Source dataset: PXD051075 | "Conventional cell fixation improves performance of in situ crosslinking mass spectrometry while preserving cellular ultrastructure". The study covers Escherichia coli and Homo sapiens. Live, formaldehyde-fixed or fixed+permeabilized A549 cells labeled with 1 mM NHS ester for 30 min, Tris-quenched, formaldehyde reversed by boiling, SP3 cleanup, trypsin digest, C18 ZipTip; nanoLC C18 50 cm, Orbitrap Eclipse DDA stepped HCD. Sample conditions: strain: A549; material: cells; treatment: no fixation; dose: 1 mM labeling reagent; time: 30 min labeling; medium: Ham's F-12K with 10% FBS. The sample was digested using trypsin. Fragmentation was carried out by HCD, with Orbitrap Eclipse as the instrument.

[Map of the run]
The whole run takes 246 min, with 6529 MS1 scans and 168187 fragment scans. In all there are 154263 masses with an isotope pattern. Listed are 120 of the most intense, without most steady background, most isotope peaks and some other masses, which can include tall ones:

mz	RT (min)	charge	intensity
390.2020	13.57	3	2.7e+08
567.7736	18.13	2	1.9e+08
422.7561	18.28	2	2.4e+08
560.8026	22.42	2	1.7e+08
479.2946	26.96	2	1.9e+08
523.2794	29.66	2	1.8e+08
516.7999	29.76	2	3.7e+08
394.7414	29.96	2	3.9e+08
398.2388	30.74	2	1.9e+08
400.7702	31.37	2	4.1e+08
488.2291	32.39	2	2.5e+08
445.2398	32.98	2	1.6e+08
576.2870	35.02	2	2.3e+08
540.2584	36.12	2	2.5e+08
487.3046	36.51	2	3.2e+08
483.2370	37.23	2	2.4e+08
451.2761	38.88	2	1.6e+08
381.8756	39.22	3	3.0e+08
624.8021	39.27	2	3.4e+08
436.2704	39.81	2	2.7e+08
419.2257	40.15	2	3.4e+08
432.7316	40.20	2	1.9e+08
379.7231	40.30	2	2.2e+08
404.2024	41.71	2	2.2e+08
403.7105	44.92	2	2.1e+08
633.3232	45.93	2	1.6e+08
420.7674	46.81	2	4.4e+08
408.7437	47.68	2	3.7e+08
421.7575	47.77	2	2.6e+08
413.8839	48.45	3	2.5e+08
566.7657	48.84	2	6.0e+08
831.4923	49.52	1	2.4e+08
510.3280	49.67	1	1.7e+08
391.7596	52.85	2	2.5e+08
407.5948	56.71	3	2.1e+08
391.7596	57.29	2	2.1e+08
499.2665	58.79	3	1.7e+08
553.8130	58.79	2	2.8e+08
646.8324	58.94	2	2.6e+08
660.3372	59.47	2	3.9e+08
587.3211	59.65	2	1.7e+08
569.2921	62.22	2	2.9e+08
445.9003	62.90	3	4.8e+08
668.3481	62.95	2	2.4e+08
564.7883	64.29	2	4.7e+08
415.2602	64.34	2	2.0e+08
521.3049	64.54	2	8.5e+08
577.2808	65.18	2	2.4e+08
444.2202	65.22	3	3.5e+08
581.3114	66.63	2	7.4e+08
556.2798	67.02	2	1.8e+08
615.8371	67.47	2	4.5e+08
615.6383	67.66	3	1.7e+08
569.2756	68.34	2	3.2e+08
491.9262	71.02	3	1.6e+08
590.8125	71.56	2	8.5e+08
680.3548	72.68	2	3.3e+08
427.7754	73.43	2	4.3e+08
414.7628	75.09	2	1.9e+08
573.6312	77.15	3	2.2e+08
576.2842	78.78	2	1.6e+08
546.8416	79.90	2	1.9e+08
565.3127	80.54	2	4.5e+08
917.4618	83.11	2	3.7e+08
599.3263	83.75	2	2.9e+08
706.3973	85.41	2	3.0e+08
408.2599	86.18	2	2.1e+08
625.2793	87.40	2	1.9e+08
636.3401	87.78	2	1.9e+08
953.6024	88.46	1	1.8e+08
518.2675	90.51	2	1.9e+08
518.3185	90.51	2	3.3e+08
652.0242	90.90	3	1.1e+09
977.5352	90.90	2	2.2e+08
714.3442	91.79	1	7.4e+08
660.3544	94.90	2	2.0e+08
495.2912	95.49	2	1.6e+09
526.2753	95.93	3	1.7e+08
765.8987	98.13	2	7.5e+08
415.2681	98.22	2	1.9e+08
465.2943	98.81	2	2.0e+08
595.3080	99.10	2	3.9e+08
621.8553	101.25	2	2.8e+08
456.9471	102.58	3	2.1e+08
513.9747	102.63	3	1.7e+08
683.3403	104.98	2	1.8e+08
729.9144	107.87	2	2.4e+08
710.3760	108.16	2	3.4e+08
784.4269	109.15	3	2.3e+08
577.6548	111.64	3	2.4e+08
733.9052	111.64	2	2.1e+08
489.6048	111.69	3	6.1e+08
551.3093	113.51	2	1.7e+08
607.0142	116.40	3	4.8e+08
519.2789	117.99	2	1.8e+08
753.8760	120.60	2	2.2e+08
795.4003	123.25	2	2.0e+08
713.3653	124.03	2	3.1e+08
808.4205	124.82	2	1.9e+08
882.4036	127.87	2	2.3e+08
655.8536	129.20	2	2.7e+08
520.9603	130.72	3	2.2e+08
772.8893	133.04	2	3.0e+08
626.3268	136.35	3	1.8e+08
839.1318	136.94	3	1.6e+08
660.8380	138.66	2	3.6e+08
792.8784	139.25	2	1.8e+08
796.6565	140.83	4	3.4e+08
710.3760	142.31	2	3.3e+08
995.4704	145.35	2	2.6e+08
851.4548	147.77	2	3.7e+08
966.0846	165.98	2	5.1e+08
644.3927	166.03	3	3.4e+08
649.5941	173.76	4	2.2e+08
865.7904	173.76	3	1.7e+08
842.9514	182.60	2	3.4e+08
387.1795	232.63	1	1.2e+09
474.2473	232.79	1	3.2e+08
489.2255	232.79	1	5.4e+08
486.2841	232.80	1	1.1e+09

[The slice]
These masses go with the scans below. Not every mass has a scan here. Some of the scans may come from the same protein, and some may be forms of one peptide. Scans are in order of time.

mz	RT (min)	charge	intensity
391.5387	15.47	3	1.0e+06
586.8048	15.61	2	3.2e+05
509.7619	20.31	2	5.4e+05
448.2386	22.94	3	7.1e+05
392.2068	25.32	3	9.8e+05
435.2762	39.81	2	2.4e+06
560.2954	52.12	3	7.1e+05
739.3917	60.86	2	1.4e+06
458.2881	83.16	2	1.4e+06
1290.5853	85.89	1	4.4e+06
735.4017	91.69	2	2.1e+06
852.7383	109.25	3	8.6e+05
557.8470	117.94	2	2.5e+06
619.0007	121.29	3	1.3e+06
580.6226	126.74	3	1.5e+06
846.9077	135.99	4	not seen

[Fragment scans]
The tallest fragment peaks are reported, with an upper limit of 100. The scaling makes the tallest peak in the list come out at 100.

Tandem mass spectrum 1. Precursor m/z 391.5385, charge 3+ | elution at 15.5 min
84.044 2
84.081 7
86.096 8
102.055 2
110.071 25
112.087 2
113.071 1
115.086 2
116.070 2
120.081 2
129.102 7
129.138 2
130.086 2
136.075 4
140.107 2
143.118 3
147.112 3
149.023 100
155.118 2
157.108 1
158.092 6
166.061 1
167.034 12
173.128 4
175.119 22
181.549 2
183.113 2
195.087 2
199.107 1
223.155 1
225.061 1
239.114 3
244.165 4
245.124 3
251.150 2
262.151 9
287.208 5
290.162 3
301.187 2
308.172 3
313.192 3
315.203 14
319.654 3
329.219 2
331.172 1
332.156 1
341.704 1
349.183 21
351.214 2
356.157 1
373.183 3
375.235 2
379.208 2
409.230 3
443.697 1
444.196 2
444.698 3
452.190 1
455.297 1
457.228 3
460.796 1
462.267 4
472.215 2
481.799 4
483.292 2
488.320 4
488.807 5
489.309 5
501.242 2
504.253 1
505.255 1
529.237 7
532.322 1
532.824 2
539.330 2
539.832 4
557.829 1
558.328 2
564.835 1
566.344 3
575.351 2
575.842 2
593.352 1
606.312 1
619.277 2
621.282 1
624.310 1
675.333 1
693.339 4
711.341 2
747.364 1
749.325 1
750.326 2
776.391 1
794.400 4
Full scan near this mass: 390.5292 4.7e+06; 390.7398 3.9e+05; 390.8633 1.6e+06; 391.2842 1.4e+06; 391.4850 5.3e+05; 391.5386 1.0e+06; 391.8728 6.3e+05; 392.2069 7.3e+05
Matched peaks:
mz,ion
175.12,y1 +R
262.15,y2 +S
349.18,y3 +S
462.27,y4 +L
794.40,y8
379.21,b4
624.31,b7 +TSG
711.34,b8 +S
157.11,y1-H2O
158.09,y1-NH3
245.12,y2-NH3
331.17,y3-H2O
332.16,y3-NH3
776.39,y8-H2O
457.23,y9-H2O++
351.21,a4
308.17,int. GIH
86.10,Imm-L/I
110.07,Imm-H
112.09,Imm-R-NH3
ID: AGIHTSGSLSSR
Probability correct: 0.99
From: Protein Aster-A (GRAMD1A, Q96CP6)

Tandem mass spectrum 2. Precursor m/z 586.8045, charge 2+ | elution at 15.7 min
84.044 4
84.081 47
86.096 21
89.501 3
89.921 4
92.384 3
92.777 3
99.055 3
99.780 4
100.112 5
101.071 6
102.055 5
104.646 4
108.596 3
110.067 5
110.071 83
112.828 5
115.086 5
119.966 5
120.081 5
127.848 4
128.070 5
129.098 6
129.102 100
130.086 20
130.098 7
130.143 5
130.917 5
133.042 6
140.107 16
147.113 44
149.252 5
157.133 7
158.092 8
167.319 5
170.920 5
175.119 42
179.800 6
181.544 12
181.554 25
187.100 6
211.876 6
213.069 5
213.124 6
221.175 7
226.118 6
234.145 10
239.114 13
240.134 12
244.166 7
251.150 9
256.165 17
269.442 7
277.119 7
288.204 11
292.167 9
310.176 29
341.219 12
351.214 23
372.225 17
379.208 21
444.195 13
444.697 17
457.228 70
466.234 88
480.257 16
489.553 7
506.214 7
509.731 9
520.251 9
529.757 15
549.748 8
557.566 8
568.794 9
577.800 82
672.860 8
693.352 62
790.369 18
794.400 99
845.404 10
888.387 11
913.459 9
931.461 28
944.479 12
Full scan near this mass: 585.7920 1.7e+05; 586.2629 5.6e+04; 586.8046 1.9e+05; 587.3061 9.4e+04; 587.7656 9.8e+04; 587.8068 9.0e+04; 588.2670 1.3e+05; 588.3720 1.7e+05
Same neutral mass as scan 1, in a different charge state and at about the same time. The peaks in common include that scan's b4, y1 and y8.
Matched peaks:
mz,ion
175.12,y1 +R
693.35,y7
794.40,y8 +T
931.46,y9 +H
466.23,y9++
379.21,b4
480.26,b5 +T
158.09,y1-NH3
457.23,y9-H2O++
101.07,a2
351.21,a4
577.80,p-H2O++
239.11,int. HT
251.15,int. IH
86.10,Imm-L/I
110.07,Imm-H
ID: AGIHTSGSLSSR
Probability correct: 0.90
From: Protein Aster-A (GRAMD1A, Q96CP6)

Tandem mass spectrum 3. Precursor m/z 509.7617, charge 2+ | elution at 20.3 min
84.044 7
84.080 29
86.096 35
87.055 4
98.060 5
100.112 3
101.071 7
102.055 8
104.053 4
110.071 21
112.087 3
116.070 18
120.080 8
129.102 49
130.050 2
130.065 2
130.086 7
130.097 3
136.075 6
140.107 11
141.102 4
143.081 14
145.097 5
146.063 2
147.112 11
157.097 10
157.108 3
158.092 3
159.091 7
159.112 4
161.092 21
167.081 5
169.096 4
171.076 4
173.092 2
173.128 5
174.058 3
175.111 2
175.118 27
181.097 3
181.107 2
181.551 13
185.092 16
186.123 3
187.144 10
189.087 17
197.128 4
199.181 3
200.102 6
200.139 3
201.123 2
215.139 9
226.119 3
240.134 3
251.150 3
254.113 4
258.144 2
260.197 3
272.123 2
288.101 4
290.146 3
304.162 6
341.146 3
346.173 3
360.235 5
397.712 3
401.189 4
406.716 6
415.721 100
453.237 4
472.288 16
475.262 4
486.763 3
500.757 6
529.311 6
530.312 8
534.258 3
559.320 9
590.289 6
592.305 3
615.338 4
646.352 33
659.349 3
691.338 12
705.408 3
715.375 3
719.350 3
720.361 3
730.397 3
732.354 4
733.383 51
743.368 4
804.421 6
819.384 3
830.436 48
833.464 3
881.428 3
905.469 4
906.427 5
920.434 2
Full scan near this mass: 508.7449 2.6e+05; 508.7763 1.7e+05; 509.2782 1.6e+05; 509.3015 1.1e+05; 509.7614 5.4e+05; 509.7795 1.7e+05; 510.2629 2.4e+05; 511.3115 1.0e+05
Matched peaks:
mz,ion
175.12,y1 +R
472.29,y4 +PSL
559.32,y5 +S
646.35,y6 +S
733.38,y7 +S
830.44,y8 +P
415.72,y8++
189.09,b2 +ST
157.11,y1-H2O
158.09,y1-NH3
715.38,y7-H2O
406.72,y8-H2O++
171.08,b2-H2O
161.09,a2
258.14,a3
500.76,p-H2O++
157.10,int. PS-CO
167.08,int. PS-H2O
173.13,int. SL-CO
185.09,int. PS
201.12,int. SL
254.11,int. PSS-H2O
272.12,int. PSS
86.10,Imm-L/I
112.09,Imm-R-NH3
ID: STPSSSPSLR
Probability correct: 0.99
From: Protein Aster-A (GRAMD1A, Q96CP6)

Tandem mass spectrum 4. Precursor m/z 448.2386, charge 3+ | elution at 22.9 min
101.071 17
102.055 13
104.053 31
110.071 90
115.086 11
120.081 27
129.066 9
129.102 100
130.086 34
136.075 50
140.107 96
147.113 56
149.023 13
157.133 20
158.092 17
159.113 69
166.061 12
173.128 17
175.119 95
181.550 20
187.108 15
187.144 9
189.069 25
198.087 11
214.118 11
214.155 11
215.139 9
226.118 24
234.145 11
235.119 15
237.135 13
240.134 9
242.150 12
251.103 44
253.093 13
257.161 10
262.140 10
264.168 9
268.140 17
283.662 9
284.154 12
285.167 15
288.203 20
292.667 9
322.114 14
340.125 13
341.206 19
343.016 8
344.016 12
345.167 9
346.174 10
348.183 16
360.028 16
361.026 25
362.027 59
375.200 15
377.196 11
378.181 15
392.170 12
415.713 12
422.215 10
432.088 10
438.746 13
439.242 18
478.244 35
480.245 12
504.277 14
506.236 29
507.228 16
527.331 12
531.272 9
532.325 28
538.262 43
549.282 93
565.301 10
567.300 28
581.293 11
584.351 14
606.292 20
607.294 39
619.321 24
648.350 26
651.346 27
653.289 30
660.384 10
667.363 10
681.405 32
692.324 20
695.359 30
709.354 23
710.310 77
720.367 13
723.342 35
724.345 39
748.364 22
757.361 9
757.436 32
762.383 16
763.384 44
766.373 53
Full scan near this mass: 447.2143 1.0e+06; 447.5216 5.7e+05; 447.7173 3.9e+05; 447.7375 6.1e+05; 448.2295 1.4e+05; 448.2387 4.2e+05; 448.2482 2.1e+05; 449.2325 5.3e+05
Matched peaks:
mz,ion
175.12,y1 +R
377.20,y3 +CV
478.24,y4 +T
549.28,y5 +A
648.35,y6 +V
285.17,b2 +QR
439.24,b4 +PG
567.30,b5 +Q
284.15,b5++
695.36,b6 +Q
348.18,b6++
158.09,y1-NH3
257.16,y2-NH3
531.27,y5-H2O
268.14,b2-NH3
422.22,b4-NH3
101.07,a1
667.36,a6
ID: QRPGQQVATCVR
Probability correct: 0.99
From: Cold shock domain-containing protein E1 (CSDE1, O75534)

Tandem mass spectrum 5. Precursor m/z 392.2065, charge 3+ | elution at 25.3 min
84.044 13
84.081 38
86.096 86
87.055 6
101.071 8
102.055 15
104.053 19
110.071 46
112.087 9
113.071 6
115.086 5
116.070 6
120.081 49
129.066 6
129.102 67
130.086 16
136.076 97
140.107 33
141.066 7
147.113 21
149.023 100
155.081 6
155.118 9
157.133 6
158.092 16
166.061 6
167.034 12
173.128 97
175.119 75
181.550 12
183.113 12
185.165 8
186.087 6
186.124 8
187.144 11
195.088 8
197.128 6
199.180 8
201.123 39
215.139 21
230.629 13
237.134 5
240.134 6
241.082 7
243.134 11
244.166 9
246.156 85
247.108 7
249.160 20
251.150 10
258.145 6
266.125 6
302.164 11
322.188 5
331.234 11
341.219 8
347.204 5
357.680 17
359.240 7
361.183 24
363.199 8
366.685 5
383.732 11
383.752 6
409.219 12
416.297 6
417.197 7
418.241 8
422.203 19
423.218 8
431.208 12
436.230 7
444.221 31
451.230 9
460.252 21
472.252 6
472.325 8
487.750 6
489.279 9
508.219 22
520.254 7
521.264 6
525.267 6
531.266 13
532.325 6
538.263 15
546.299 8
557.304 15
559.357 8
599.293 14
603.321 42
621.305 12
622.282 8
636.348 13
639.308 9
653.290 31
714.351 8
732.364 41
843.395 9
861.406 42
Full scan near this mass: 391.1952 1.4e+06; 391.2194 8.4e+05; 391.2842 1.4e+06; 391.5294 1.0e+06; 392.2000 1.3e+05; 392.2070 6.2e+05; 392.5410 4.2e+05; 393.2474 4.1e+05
Matched peaks:
mz,ion
175.12,y1 +R
246.16,y2 +A
361.18,y3 +D
489.28,y4 +K
546.30,y5 +G
603.32,y6 +G
302.16,y6++
732.36,y7 +E
366.69,y7++
861.41,y8 +E
431.21,y8++
487.75,y9++ +L
531.27,y10++ +S
201.12,b2 +LS
158.09,y1-NH3
472.25,y4-NH3
714.35,y7-H2O
357.68,y7-H2O++
843.40,y8-H2O
422.20,y8-H2O++
183.11,b2-H2O
173.13,a2
84.04,Imm-E-H2O
84.08,Imm-K-NH3
86.10,Imm-L/I
102.06,Imm-E
112.09,Imm-R-NH3
ID: LSLEEGGKDAR
Probability correct: 0.99
From: Protein Aster-A (GRAMD1A, Q96CP6)

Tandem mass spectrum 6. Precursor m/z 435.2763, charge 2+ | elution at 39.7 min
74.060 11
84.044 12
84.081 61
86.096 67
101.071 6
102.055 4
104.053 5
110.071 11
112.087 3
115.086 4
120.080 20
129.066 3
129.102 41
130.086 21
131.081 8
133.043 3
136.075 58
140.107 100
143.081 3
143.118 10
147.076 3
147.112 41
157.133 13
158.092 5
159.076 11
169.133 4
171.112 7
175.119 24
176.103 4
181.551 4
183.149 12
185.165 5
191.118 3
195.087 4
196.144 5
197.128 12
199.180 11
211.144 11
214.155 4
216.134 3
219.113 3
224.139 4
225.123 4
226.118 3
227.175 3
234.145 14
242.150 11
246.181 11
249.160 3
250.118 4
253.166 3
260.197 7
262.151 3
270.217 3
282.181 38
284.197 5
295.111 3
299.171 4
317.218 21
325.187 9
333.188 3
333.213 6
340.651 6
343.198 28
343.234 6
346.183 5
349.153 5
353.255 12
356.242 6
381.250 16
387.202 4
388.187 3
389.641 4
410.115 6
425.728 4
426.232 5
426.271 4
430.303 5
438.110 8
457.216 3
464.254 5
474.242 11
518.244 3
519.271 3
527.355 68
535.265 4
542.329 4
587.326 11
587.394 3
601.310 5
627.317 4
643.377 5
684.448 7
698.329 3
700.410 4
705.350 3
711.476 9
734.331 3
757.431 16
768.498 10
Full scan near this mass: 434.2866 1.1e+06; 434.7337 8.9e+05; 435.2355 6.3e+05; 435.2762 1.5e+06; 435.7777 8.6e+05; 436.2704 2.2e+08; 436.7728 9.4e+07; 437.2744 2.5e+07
Matched peaks:
mz,ion
147.11,y1 +K
246.18,y2 +V
317.22,y3 +A
430.30,y4 +I
527.36,y5 +P
711.48,y6 +K[+56.0262]
356.24,y6++
768.50,y7 +G
159.08,b2 +TG
343.20,b3 +K[+56.0262]
129.10,y1-H2O
130.09,y1-NH3
325.19,b3-H2O
74.06,a1
131.08,a2
426.27,p-H2O++
282.18,int. PIA
284.20,int. IAV
381.25,int. PIAV
84.08,Imm-K-NH3
86.10,Imm-L/I
ID: TGK[+56.0262]PIAVK
Probability correct: 0.90
From: Cold shock domain-containing protein E1 (CSDE1, O75534)

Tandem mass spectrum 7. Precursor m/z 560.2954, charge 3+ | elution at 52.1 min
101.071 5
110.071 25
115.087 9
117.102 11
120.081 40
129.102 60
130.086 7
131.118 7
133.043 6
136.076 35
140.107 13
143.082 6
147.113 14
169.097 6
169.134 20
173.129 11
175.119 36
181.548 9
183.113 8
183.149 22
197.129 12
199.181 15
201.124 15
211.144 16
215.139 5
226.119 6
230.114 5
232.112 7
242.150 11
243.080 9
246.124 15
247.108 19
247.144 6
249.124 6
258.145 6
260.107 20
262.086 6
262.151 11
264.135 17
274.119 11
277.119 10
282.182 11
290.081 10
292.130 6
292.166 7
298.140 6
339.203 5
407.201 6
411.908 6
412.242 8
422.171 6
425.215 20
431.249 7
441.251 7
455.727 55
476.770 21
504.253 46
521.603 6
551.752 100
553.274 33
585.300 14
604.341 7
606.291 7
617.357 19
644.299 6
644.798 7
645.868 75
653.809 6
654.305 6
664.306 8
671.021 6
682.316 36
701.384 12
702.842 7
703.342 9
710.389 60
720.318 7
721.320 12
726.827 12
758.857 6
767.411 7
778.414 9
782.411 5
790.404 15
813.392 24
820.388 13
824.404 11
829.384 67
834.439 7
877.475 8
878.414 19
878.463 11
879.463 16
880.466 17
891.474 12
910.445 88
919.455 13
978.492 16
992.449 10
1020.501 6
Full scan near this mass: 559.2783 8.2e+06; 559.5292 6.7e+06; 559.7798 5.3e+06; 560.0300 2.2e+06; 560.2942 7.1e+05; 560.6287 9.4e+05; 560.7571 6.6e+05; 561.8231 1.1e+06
Matched peaks:
mz,ion
175.12,y1 +R
441.25,y8++
476.77,y9++ +A
617.36,y11++ +PK[+56.0262]
645.87,y12++ +G
710.39,y13++ +E
790.40,y14++ +C[+57.0215]
260.11,b2 +VC[+57.0215]
701.38,y13-H2O++
232.11,a2
133.04,Imm-C(cam)
ID: VC[+57.0215]EGPK[+56.0262]AVAAPRPDR
Probability correct: 0.90
From: Cold shock domain-containing protein E1 (CSDE1, O75534)

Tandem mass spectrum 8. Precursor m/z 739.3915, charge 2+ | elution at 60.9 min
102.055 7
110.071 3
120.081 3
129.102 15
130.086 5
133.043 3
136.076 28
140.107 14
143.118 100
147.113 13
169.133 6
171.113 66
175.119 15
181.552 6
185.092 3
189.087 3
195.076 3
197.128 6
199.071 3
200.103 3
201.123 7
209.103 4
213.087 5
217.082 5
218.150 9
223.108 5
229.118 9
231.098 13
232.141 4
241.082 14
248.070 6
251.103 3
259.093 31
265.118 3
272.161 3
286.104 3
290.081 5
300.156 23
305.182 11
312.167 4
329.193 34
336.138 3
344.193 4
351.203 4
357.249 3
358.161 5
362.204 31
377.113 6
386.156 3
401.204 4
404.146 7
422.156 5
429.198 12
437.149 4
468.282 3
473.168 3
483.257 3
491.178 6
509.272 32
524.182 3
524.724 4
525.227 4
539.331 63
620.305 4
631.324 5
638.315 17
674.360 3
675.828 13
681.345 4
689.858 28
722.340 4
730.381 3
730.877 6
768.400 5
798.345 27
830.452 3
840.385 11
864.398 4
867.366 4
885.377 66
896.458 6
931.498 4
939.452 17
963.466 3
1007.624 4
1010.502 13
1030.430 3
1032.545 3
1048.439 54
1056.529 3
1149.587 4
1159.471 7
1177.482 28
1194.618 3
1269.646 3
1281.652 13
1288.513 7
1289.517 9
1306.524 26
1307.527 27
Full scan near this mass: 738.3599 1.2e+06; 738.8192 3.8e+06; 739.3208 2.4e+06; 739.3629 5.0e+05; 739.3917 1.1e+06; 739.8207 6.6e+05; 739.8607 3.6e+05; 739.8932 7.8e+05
Matched peaks:
mz,ion
175.12,y1 +R
232.14,y2 +G
329.19,y3 +P
539.33,y5 +PL
768.40,y7 +ND
896.46,y8 +Q
1010.50,y9 +N
1194.62,y10 +K[+56.0262]
1281.65,y11 +S
689.86,y12++ +P
197.13,b2 +VP
468.28,b4 +SK[+56.0262]
939.45,b8
1149.59,b10 +PL
312.17,y3-NH3
681.35,y12-NH3++
169.13,a2
730.38,p-H2O++
730.88,p-NH3++
483.26,int. PSK[+56.0262]N
ID: VPSK[+56.0262]NQNDPLPGR
Probability correct: 0.90
From: Cold shock domain-containing protein E1 (CSDE1, O75534)

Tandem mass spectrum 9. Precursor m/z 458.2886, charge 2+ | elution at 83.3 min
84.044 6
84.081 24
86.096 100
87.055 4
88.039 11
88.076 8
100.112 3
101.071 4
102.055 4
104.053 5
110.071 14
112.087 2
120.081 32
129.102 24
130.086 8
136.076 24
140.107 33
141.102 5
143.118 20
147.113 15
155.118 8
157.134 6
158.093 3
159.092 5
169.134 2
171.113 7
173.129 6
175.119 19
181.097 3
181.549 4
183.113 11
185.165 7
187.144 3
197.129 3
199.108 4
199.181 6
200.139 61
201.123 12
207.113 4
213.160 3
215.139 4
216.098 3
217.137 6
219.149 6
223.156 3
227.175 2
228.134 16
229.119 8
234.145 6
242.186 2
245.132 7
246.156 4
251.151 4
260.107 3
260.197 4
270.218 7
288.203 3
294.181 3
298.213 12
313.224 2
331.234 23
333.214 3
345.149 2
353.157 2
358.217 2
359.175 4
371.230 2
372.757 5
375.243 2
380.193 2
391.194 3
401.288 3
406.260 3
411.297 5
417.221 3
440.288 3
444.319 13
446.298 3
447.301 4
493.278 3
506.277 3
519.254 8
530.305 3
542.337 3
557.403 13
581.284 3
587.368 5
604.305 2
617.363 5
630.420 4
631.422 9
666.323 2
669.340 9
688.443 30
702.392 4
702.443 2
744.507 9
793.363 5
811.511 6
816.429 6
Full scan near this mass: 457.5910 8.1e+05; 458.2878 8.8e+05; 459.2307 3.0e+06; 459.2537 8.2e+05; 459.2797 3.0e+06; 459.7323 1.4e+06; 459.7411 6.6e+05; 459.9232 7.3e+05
Matched peaks:
mz,ion
147.11,y1 +K
331.23,y2 +K[+56.0262]
444.32,y3 +L
557.40,y4 +L
688.44,y5 +M
228.13,b2 +NI
359.18,b3 +M
129.10,y1-H2O
130.09,y1-NH3
313.22,y2-H2O
87.06,a1
200.14,a2
358.22,int. IML
411.30,int. LLK[+56.0262]
542.34,int. MLLK[+56.0262]
84.08,Imm-K-NH3
86.10,Imm-L/I
104.05,Imm-M
ID: NIMLLK[+56.0262]K
Probability correct: 0.90
From: Cold shock domain-containing protein E1 (CSDE1, O75534)

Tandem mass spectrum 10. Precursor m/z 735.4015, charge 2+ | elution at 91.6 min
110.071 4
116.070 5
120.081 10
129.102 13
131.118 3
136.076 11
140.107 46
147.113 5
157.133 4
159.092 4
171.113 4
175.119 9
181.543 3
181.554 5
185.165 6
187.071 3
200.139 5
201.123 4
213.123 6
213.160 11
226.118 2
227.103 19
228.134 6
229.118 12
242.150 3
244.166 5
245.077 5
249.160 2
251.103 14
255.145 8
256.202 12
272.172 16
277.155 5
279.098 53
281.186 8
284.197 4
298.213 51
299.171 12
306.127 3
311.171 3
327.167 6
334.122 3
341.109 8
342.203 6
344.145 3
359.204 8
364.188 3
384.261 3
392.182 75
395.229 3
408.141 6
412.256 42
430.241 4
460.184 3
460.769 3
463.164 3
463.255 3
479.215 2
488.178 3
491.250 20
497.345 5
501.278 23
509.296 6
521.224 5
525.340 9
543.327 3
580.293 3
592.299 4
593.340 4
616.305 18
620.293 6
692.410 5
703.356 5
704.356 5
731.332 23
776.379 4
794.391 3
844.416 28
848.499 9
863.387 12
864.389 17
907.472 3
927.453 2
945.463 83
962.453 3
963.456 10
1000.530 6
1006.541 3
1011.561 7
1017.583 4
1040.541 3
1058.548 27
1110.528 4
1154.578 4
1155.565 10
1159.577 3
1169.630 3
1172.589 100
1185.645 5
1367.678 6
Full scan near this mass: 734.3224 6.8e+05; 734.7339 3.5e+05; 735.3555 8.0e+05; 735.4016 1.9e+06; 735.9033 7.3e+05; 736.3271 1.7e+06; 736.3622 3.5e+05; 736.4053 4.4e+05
Matched peaks:
mz,ion
175.12,y1 +R
272.17,y2 +P
430.24,y4 +SA
501.28,y5 +A
616.31,y6 +D
731.33,y7 +D
844.42,y8 +L
945.46,y9 +T
1058.55,y10 +I
1172.59,y11 +N
298.21,b2 +LK[+56.0262]
412.26,b3 +N
525.34,b4 +I
255.15,y2-NH3
927.45,y9-H2O
1040.54,y10-H2O
1154.58,y11-H2O
1155.57,y11-NH3
281.19,b2-NH3
395.23,b3-NH3
384.26,a3
497.35,a4
187.07,int. DA
200.14,int. NI-CO
201.12,int. LD-CO
228.13,int. NI
229.12,int. LD
299.17,int. K[+56.0262]N
327.17,int. ASAP
344.15,int. LDD
ID: LK[+56.0262]NITLDDASAPR
Probability correct: 0.90
From: Cold shock domain-containing protein E1 (CSDE1, O75534)

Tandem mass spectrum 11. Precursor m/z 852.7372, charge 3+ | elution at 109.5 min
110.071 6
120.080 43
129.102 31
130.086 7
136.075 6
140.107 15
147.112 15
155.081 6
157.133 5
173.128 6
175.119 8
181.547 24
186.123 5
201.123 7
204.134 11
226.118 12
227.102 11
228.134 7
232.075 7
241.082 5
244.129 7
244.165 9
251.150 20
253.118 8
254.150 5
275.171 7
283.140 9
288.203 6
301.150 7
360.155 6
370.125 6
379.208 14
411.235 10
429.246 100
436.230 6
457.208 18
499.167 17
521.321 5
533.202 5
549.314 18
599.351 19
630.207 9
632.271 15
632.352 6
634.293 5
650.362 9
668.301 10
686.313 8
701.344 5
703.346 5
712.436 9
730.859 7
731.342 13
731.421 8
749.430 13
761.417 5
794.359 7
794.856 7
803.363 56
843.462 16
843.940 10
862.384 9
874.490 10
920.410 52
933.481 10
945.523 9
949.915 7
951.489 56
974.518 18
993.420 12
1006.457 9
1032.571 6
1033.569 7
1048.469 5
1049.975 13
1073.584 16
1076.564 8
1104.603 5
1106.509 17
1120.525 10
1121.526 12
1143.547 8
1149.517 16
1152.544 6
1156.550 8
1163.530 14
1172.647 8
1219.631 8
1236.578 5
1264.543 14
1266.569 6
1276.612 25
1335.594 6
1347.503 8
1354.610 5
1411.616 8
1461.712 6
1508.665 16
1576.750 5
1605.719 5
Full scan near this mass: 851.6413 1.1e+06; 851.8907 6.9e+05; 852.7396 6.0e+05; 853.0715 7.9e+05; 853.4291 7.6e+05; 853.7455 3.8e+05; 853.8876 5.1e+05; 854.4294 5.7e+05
Matched peaks:
mz,ion
253.12,y2 +FS
920.41,y8
1048.47,y9 +Q
1149.52,y10 +T
1264.54,y11 +D
1411.62,y12 +F
1508.67,y13 +P
1605.72,y14 +P
803.36,y14++
251.15,b2 +LH
379.21,b3 +Q
436.23,b4 +G
549.31,b5 +I
650.36,b6 +T
749.43,b7 +V
951.49,b9 +SD
1152.54,b21++
794.36,y14-H2O++
794.86,y14-NH3++
632.35,b6-H2O
731.42,b7-H2O
933.48,b9-H2O
1143.55,b21-H2O++
521.32,a5
360.16,int. PFD
457.21,int. DPPF
668.30,int. PRPDDS
686.31,int. PPFDTQ
110.07,Imm-H
120.08,Imm-F
ID: LHQGITVSDPPFDTQPRPDDSFS
Probability correct: 0.99
From: Protein Aster-A (GRAMD1A, Q96CP6)
Probable second peptide in the scan: KDC[+57.0215]EVVMMIGLPGAGK (2+), giving y1 147.11, y2 204.13, b2 244.13, y3 275.17, y5 429.25, b4 533.20, y7 599.35, b5 632.27, y8 712.44, b6 731.34, b7 862.38, y10 974.52, b8 993.42, y11 1073.58, b9 1106.51, b10 1163.53, y12 1172.65, b11 1276.61, y15 1576.75

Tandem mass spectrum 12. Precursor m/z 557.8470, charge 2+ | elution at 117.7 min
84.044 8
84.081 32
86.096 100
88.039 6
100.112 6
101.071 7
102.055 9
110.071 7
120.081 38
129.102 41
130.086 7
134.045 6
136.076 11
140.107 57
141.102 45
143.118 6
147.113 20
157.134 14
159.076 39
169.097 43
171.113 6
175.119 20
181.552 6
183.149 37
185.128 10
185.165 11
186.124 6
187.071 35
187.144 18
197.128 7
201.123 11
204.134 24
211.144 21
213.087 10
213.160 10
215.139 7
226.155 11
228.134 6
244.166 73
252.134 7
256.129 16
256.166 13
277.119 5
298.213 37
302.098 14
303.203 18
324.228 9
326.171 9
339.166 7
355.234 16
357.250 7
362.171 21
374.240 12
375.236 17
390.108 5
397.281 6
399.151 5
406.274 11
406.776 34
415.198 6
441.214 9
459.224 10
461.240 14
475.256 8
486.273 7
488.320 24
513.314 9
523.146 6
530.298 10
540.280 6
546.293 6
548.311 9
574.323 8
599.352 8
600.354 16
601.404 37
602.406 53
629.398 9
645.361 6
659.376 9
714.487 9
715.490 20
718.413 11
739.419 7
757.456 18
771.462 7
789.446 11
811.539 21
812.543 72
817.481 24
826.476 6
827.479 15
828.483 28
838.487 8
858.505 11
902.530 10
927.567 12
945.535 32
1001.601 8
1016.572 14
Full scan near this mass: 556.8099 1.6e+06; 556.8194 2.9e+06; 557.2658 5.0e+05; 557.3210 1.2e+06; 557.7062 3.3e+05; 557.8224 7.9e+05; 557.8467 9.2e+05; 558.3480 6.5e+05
Matched peaks:
mz,ion
147.11,y1 +K
244.17,y2 +P
357.25,y3 +I
718.41,y6 +DFV
817.48,y7 +V
1001.60,y8 +K[+56.0262]
298.21,b2 +IK[+56.0262]
397.28,b3 +V
659.38,b5 +DF
129.10,y1-H2O
130.09,y1-NH3
226.16,y2-H2O
84.08,Imm-K-NH3
86.10,Imm-L/I
88.04,Imm-D
120.08,Imm-F
ID: IK[+56.0262]VDFVIPK
Probability correct: 0.75
Other possibilities: another sequence or form (prob. 0.25)
From: Cold shock domain-containing protein E1 (CSDE1, O75534), if the peptide is right

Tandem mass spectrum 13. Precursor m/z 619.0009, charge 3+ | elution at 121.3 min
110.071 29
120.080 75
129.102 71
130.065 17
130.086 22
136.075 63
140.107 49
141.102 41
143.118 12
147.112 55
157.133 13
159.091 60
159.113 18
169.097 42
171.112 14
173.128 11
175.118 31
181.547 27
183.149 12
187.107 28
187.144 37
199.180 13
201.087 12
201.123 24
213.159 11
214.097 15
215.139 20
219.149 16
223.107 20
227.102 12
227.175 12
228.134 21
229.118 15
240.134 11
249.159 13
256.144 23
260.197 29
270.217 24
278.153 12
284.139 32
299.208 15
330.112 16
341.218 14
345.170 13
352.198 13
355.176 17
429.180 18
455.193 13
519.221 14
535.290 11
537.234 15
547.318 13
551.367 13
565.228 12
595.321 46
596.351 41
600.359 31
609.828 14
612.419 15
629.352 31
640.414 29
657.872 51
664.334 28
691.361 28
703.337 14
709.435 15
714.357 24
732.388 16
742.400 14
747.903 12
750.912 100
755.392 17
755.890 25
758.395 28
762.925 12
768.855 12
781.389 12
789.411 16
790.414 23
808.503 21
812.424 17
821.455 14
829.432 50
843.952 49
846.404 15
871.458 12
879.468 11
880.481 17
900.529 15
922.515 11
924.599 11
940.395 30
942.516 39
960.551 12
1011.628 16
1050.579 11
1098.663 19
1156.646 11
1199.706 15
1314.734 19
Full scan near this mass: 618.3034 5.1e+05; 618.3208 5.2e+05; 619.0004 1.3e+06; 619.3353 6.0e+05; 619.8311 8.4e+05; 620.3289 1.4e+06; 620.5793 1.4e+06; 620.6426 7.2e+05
Matched peaks:
mz,ion
147.11,y1 +K
260.20,y2 +L
924.60,y9
1011.63,y10 +S
1098.66,y11 +S
1199.71,y12 +T
600.36,y12++
1314.73,y13 +D
657.87,y13++
750.91,y14++ +W
843.95,y15++ +W
595.32,y16+++ +P
169.10,b2 +AP
355.18,b3 +W
129.10,y1-H2O
130.09,y1-NH3
742.40,y14-NH3++
141.10,a2
159.09,Imm-W
ID: APWWDTSSGALRPVALK
Probability correct: 0.99
From: Nuclear receptor subfamily 0 group B member 1 (NR0B1, P51843)

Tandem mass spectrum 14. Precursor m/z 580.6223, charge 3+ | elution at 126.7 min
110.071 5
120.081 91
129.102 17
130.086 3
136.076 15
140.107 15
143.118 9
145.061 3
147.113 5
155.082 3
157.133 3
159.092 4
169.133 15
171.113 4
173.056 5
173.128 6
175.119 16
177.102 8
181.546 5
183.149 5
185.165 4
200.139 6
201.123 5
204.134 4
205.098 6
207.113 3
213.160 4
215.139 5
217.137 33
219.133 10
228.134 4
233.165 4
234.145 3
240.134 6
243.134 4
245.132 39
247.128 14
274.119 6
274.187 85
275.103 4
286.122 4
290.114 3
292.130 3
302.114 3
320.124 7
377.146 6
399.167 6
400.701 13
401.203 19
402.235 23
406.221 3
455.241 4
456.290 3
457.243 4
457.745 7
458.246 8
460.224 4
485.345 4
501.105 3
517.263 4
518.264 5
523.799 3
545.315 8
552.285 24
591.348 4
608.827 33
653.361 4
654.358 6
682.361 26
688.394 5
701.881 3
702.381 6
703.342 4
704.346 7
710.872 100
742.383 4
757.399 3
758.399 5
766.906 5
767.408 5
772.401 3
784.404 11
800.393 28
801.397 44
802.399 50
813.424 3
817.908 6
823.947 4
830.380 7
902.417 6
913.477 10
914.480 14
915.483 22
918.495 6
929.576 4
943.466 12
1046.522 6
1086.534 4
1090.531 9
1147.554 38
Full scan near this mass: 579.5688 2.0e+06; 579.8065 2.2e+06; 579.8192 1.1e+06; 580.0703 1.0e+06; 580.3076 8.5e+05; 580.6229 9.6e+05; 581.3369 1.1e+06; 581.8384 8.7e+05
Matched peaks:
mz,ion
175.12,y1 +R
274.19,y2 +V
545.32,y4 +RD
460.22,y7++ +C[+57.0215]VD
552.29,y8++ +K[+56.0262]
608.83,y9++ +I
682.36,y10++ +F
710.87,y11++ +G
784.40,y12++ +F
173.06,b2 +DG
320.12,b3 +F
377.15,b4 +G
742.38,y6-NH3
902.42,y7-NH3
1086.53,y8-NH3
302.11,b3-H2O
145.06,a2
292.13,a3
458.25,int. IK[+56.0262]C[+57.0215]
120.08,Imm-F
ID: DGFGFIK[+56.0262]C[+57.0215]VDRDVR
Probability correct: 0.90
From: Cold shock domain-containing protein E1 (CSDE1, O75534)

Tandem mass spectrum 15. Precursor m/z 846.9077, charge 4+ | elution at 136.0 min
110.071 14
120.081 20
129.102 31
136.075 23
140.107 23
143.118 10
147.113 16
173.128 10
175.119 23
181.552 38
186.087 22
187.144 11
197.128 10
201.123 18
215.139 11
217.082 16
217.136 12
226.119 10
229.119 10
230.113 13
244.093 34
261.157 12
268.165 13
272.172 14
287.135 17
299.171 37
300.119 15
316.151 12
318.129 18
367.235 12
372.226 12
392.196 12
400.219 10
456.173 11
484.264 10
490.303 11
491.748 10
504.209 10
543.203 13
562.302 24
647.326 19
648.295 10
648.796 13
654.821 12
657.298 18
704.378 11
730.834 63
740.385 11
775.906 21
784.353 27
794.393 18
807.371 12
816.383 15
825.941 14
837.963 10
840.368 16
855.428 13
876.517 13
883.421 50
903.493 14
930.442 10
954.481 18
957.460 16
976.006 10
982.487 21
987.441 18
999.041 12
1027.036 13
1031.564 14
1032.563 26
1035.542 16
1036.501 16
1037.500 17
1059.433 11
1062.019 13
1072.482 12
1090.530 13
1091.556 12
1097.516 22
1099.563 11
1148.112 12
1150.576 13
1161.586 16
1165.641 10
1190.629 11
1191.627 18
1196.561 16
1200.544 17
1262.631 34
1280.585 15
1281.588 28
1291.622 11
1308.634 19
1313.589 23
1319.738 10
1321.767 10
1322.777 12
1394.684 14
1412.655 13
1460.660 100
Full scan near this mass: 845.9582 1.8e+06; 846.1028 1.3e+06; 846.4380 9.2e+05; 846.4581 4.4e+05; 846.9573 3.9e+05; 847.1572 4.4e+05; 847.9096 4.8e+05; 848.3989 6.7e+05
Matched peaks:
mz,ion
175.12,y1 +R
484.26,y4 +TAH
647.33,y5 +Y
794.39,y6 +F
957.46,y7 +Y
1072.48,y8 +D
1200.54,y9 +Q
1460.66,y11 +PY
730.83,y11++
930.44,y15++
784.35,b8
883.42,b9 +V
982.49,b10 +V
491.75,b10++
1097.52,b11 +D
1313.59,b13 +SE
657.30,b13++
1412.66,b14 +V
807.37,y13-NH3++
648.30,b13-H2O++
855.43,a9
186.09,int. AGG
268.17,int. GIP
287.14,int. TQG
299.17,int. QGI
316.15,int. SEV
400.22,int. LTQG
504.21,int. PYQD
110.07,Imm-H
120.08,Imm-F
136.08,Imm-Y
648.80,b13-H2O++ iso1
ID: RGPQAGGC[+57.0215]VVDSEVLTQGIPYQDYFYTAHR
Probability correct: 0.99
From: Protein Aster-A (GRAMD1A, Q96CP6)

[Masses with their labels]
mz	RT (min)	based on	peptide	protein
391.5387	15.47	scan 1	AGIHTSGSLSSR	GRAMD1A
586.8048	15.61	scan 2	AGIHTSGSLSSR	GRAMD1A
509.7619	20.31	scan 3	STPSSSPSLR	GRAMD1A
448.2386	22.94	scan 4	QRPGQQVATCVR	CSDE1
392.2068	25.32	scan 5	LSLEEGGKDAR	GRAMD1A
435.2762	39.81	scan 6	TGK[+56.0262]PIAVK	CSDE1
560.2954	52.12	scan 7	VC[+57.0215]EGPK[+56.0262]AVAAPRPDR	CSDE1
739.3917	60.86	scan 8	VPSK[+56.0262]NQNDPLPGR	CSDE1
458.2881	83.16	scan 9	NIMLLK[+56.0262]K	CSDE1
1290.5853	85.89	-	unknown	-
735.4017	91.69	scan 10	LK[+56.0262]NITLDDASAPR	CSDE1
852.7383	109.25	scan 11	LHQGITVSDPPFDTQPRPDDSFS	GRAMD1A
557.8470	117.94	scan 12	IK[+56.0262]VDFVIPK (uncertain)	CSDE1, if the peptide is right
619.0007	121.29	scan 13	APWWDTSSGALRPVALK	NR0B1
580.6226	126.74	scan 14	DGFGFIK[+56.0262]C[+57.0215]VDRDVR	CSDE1
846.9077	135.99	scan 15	RGPQAGGC[+57.0215]VVDSEVLTQGIPYQDYFYTAHR	GRAMD1A

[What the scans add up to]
- Scans 1, 2, 3, 5, 11 and 15: 5 peptides of Protein Aster-A (GRAMD1A, Q96CP6). These scans cover residues 11-20, 449-478, 536-546, 579-590 and 702-724 of its 724 residues.
- Scans 4, 6, 7, 8, 9, 10 and 14: 7 peptides of Cold shock domain-containing protein E1 (CSDE1, O75534). These scans cover residues 79-86, 175-181, 274-286, 358-371, 497-508, 738-752 and 757-769 of its 798 residues. Scan 12 may belong here too.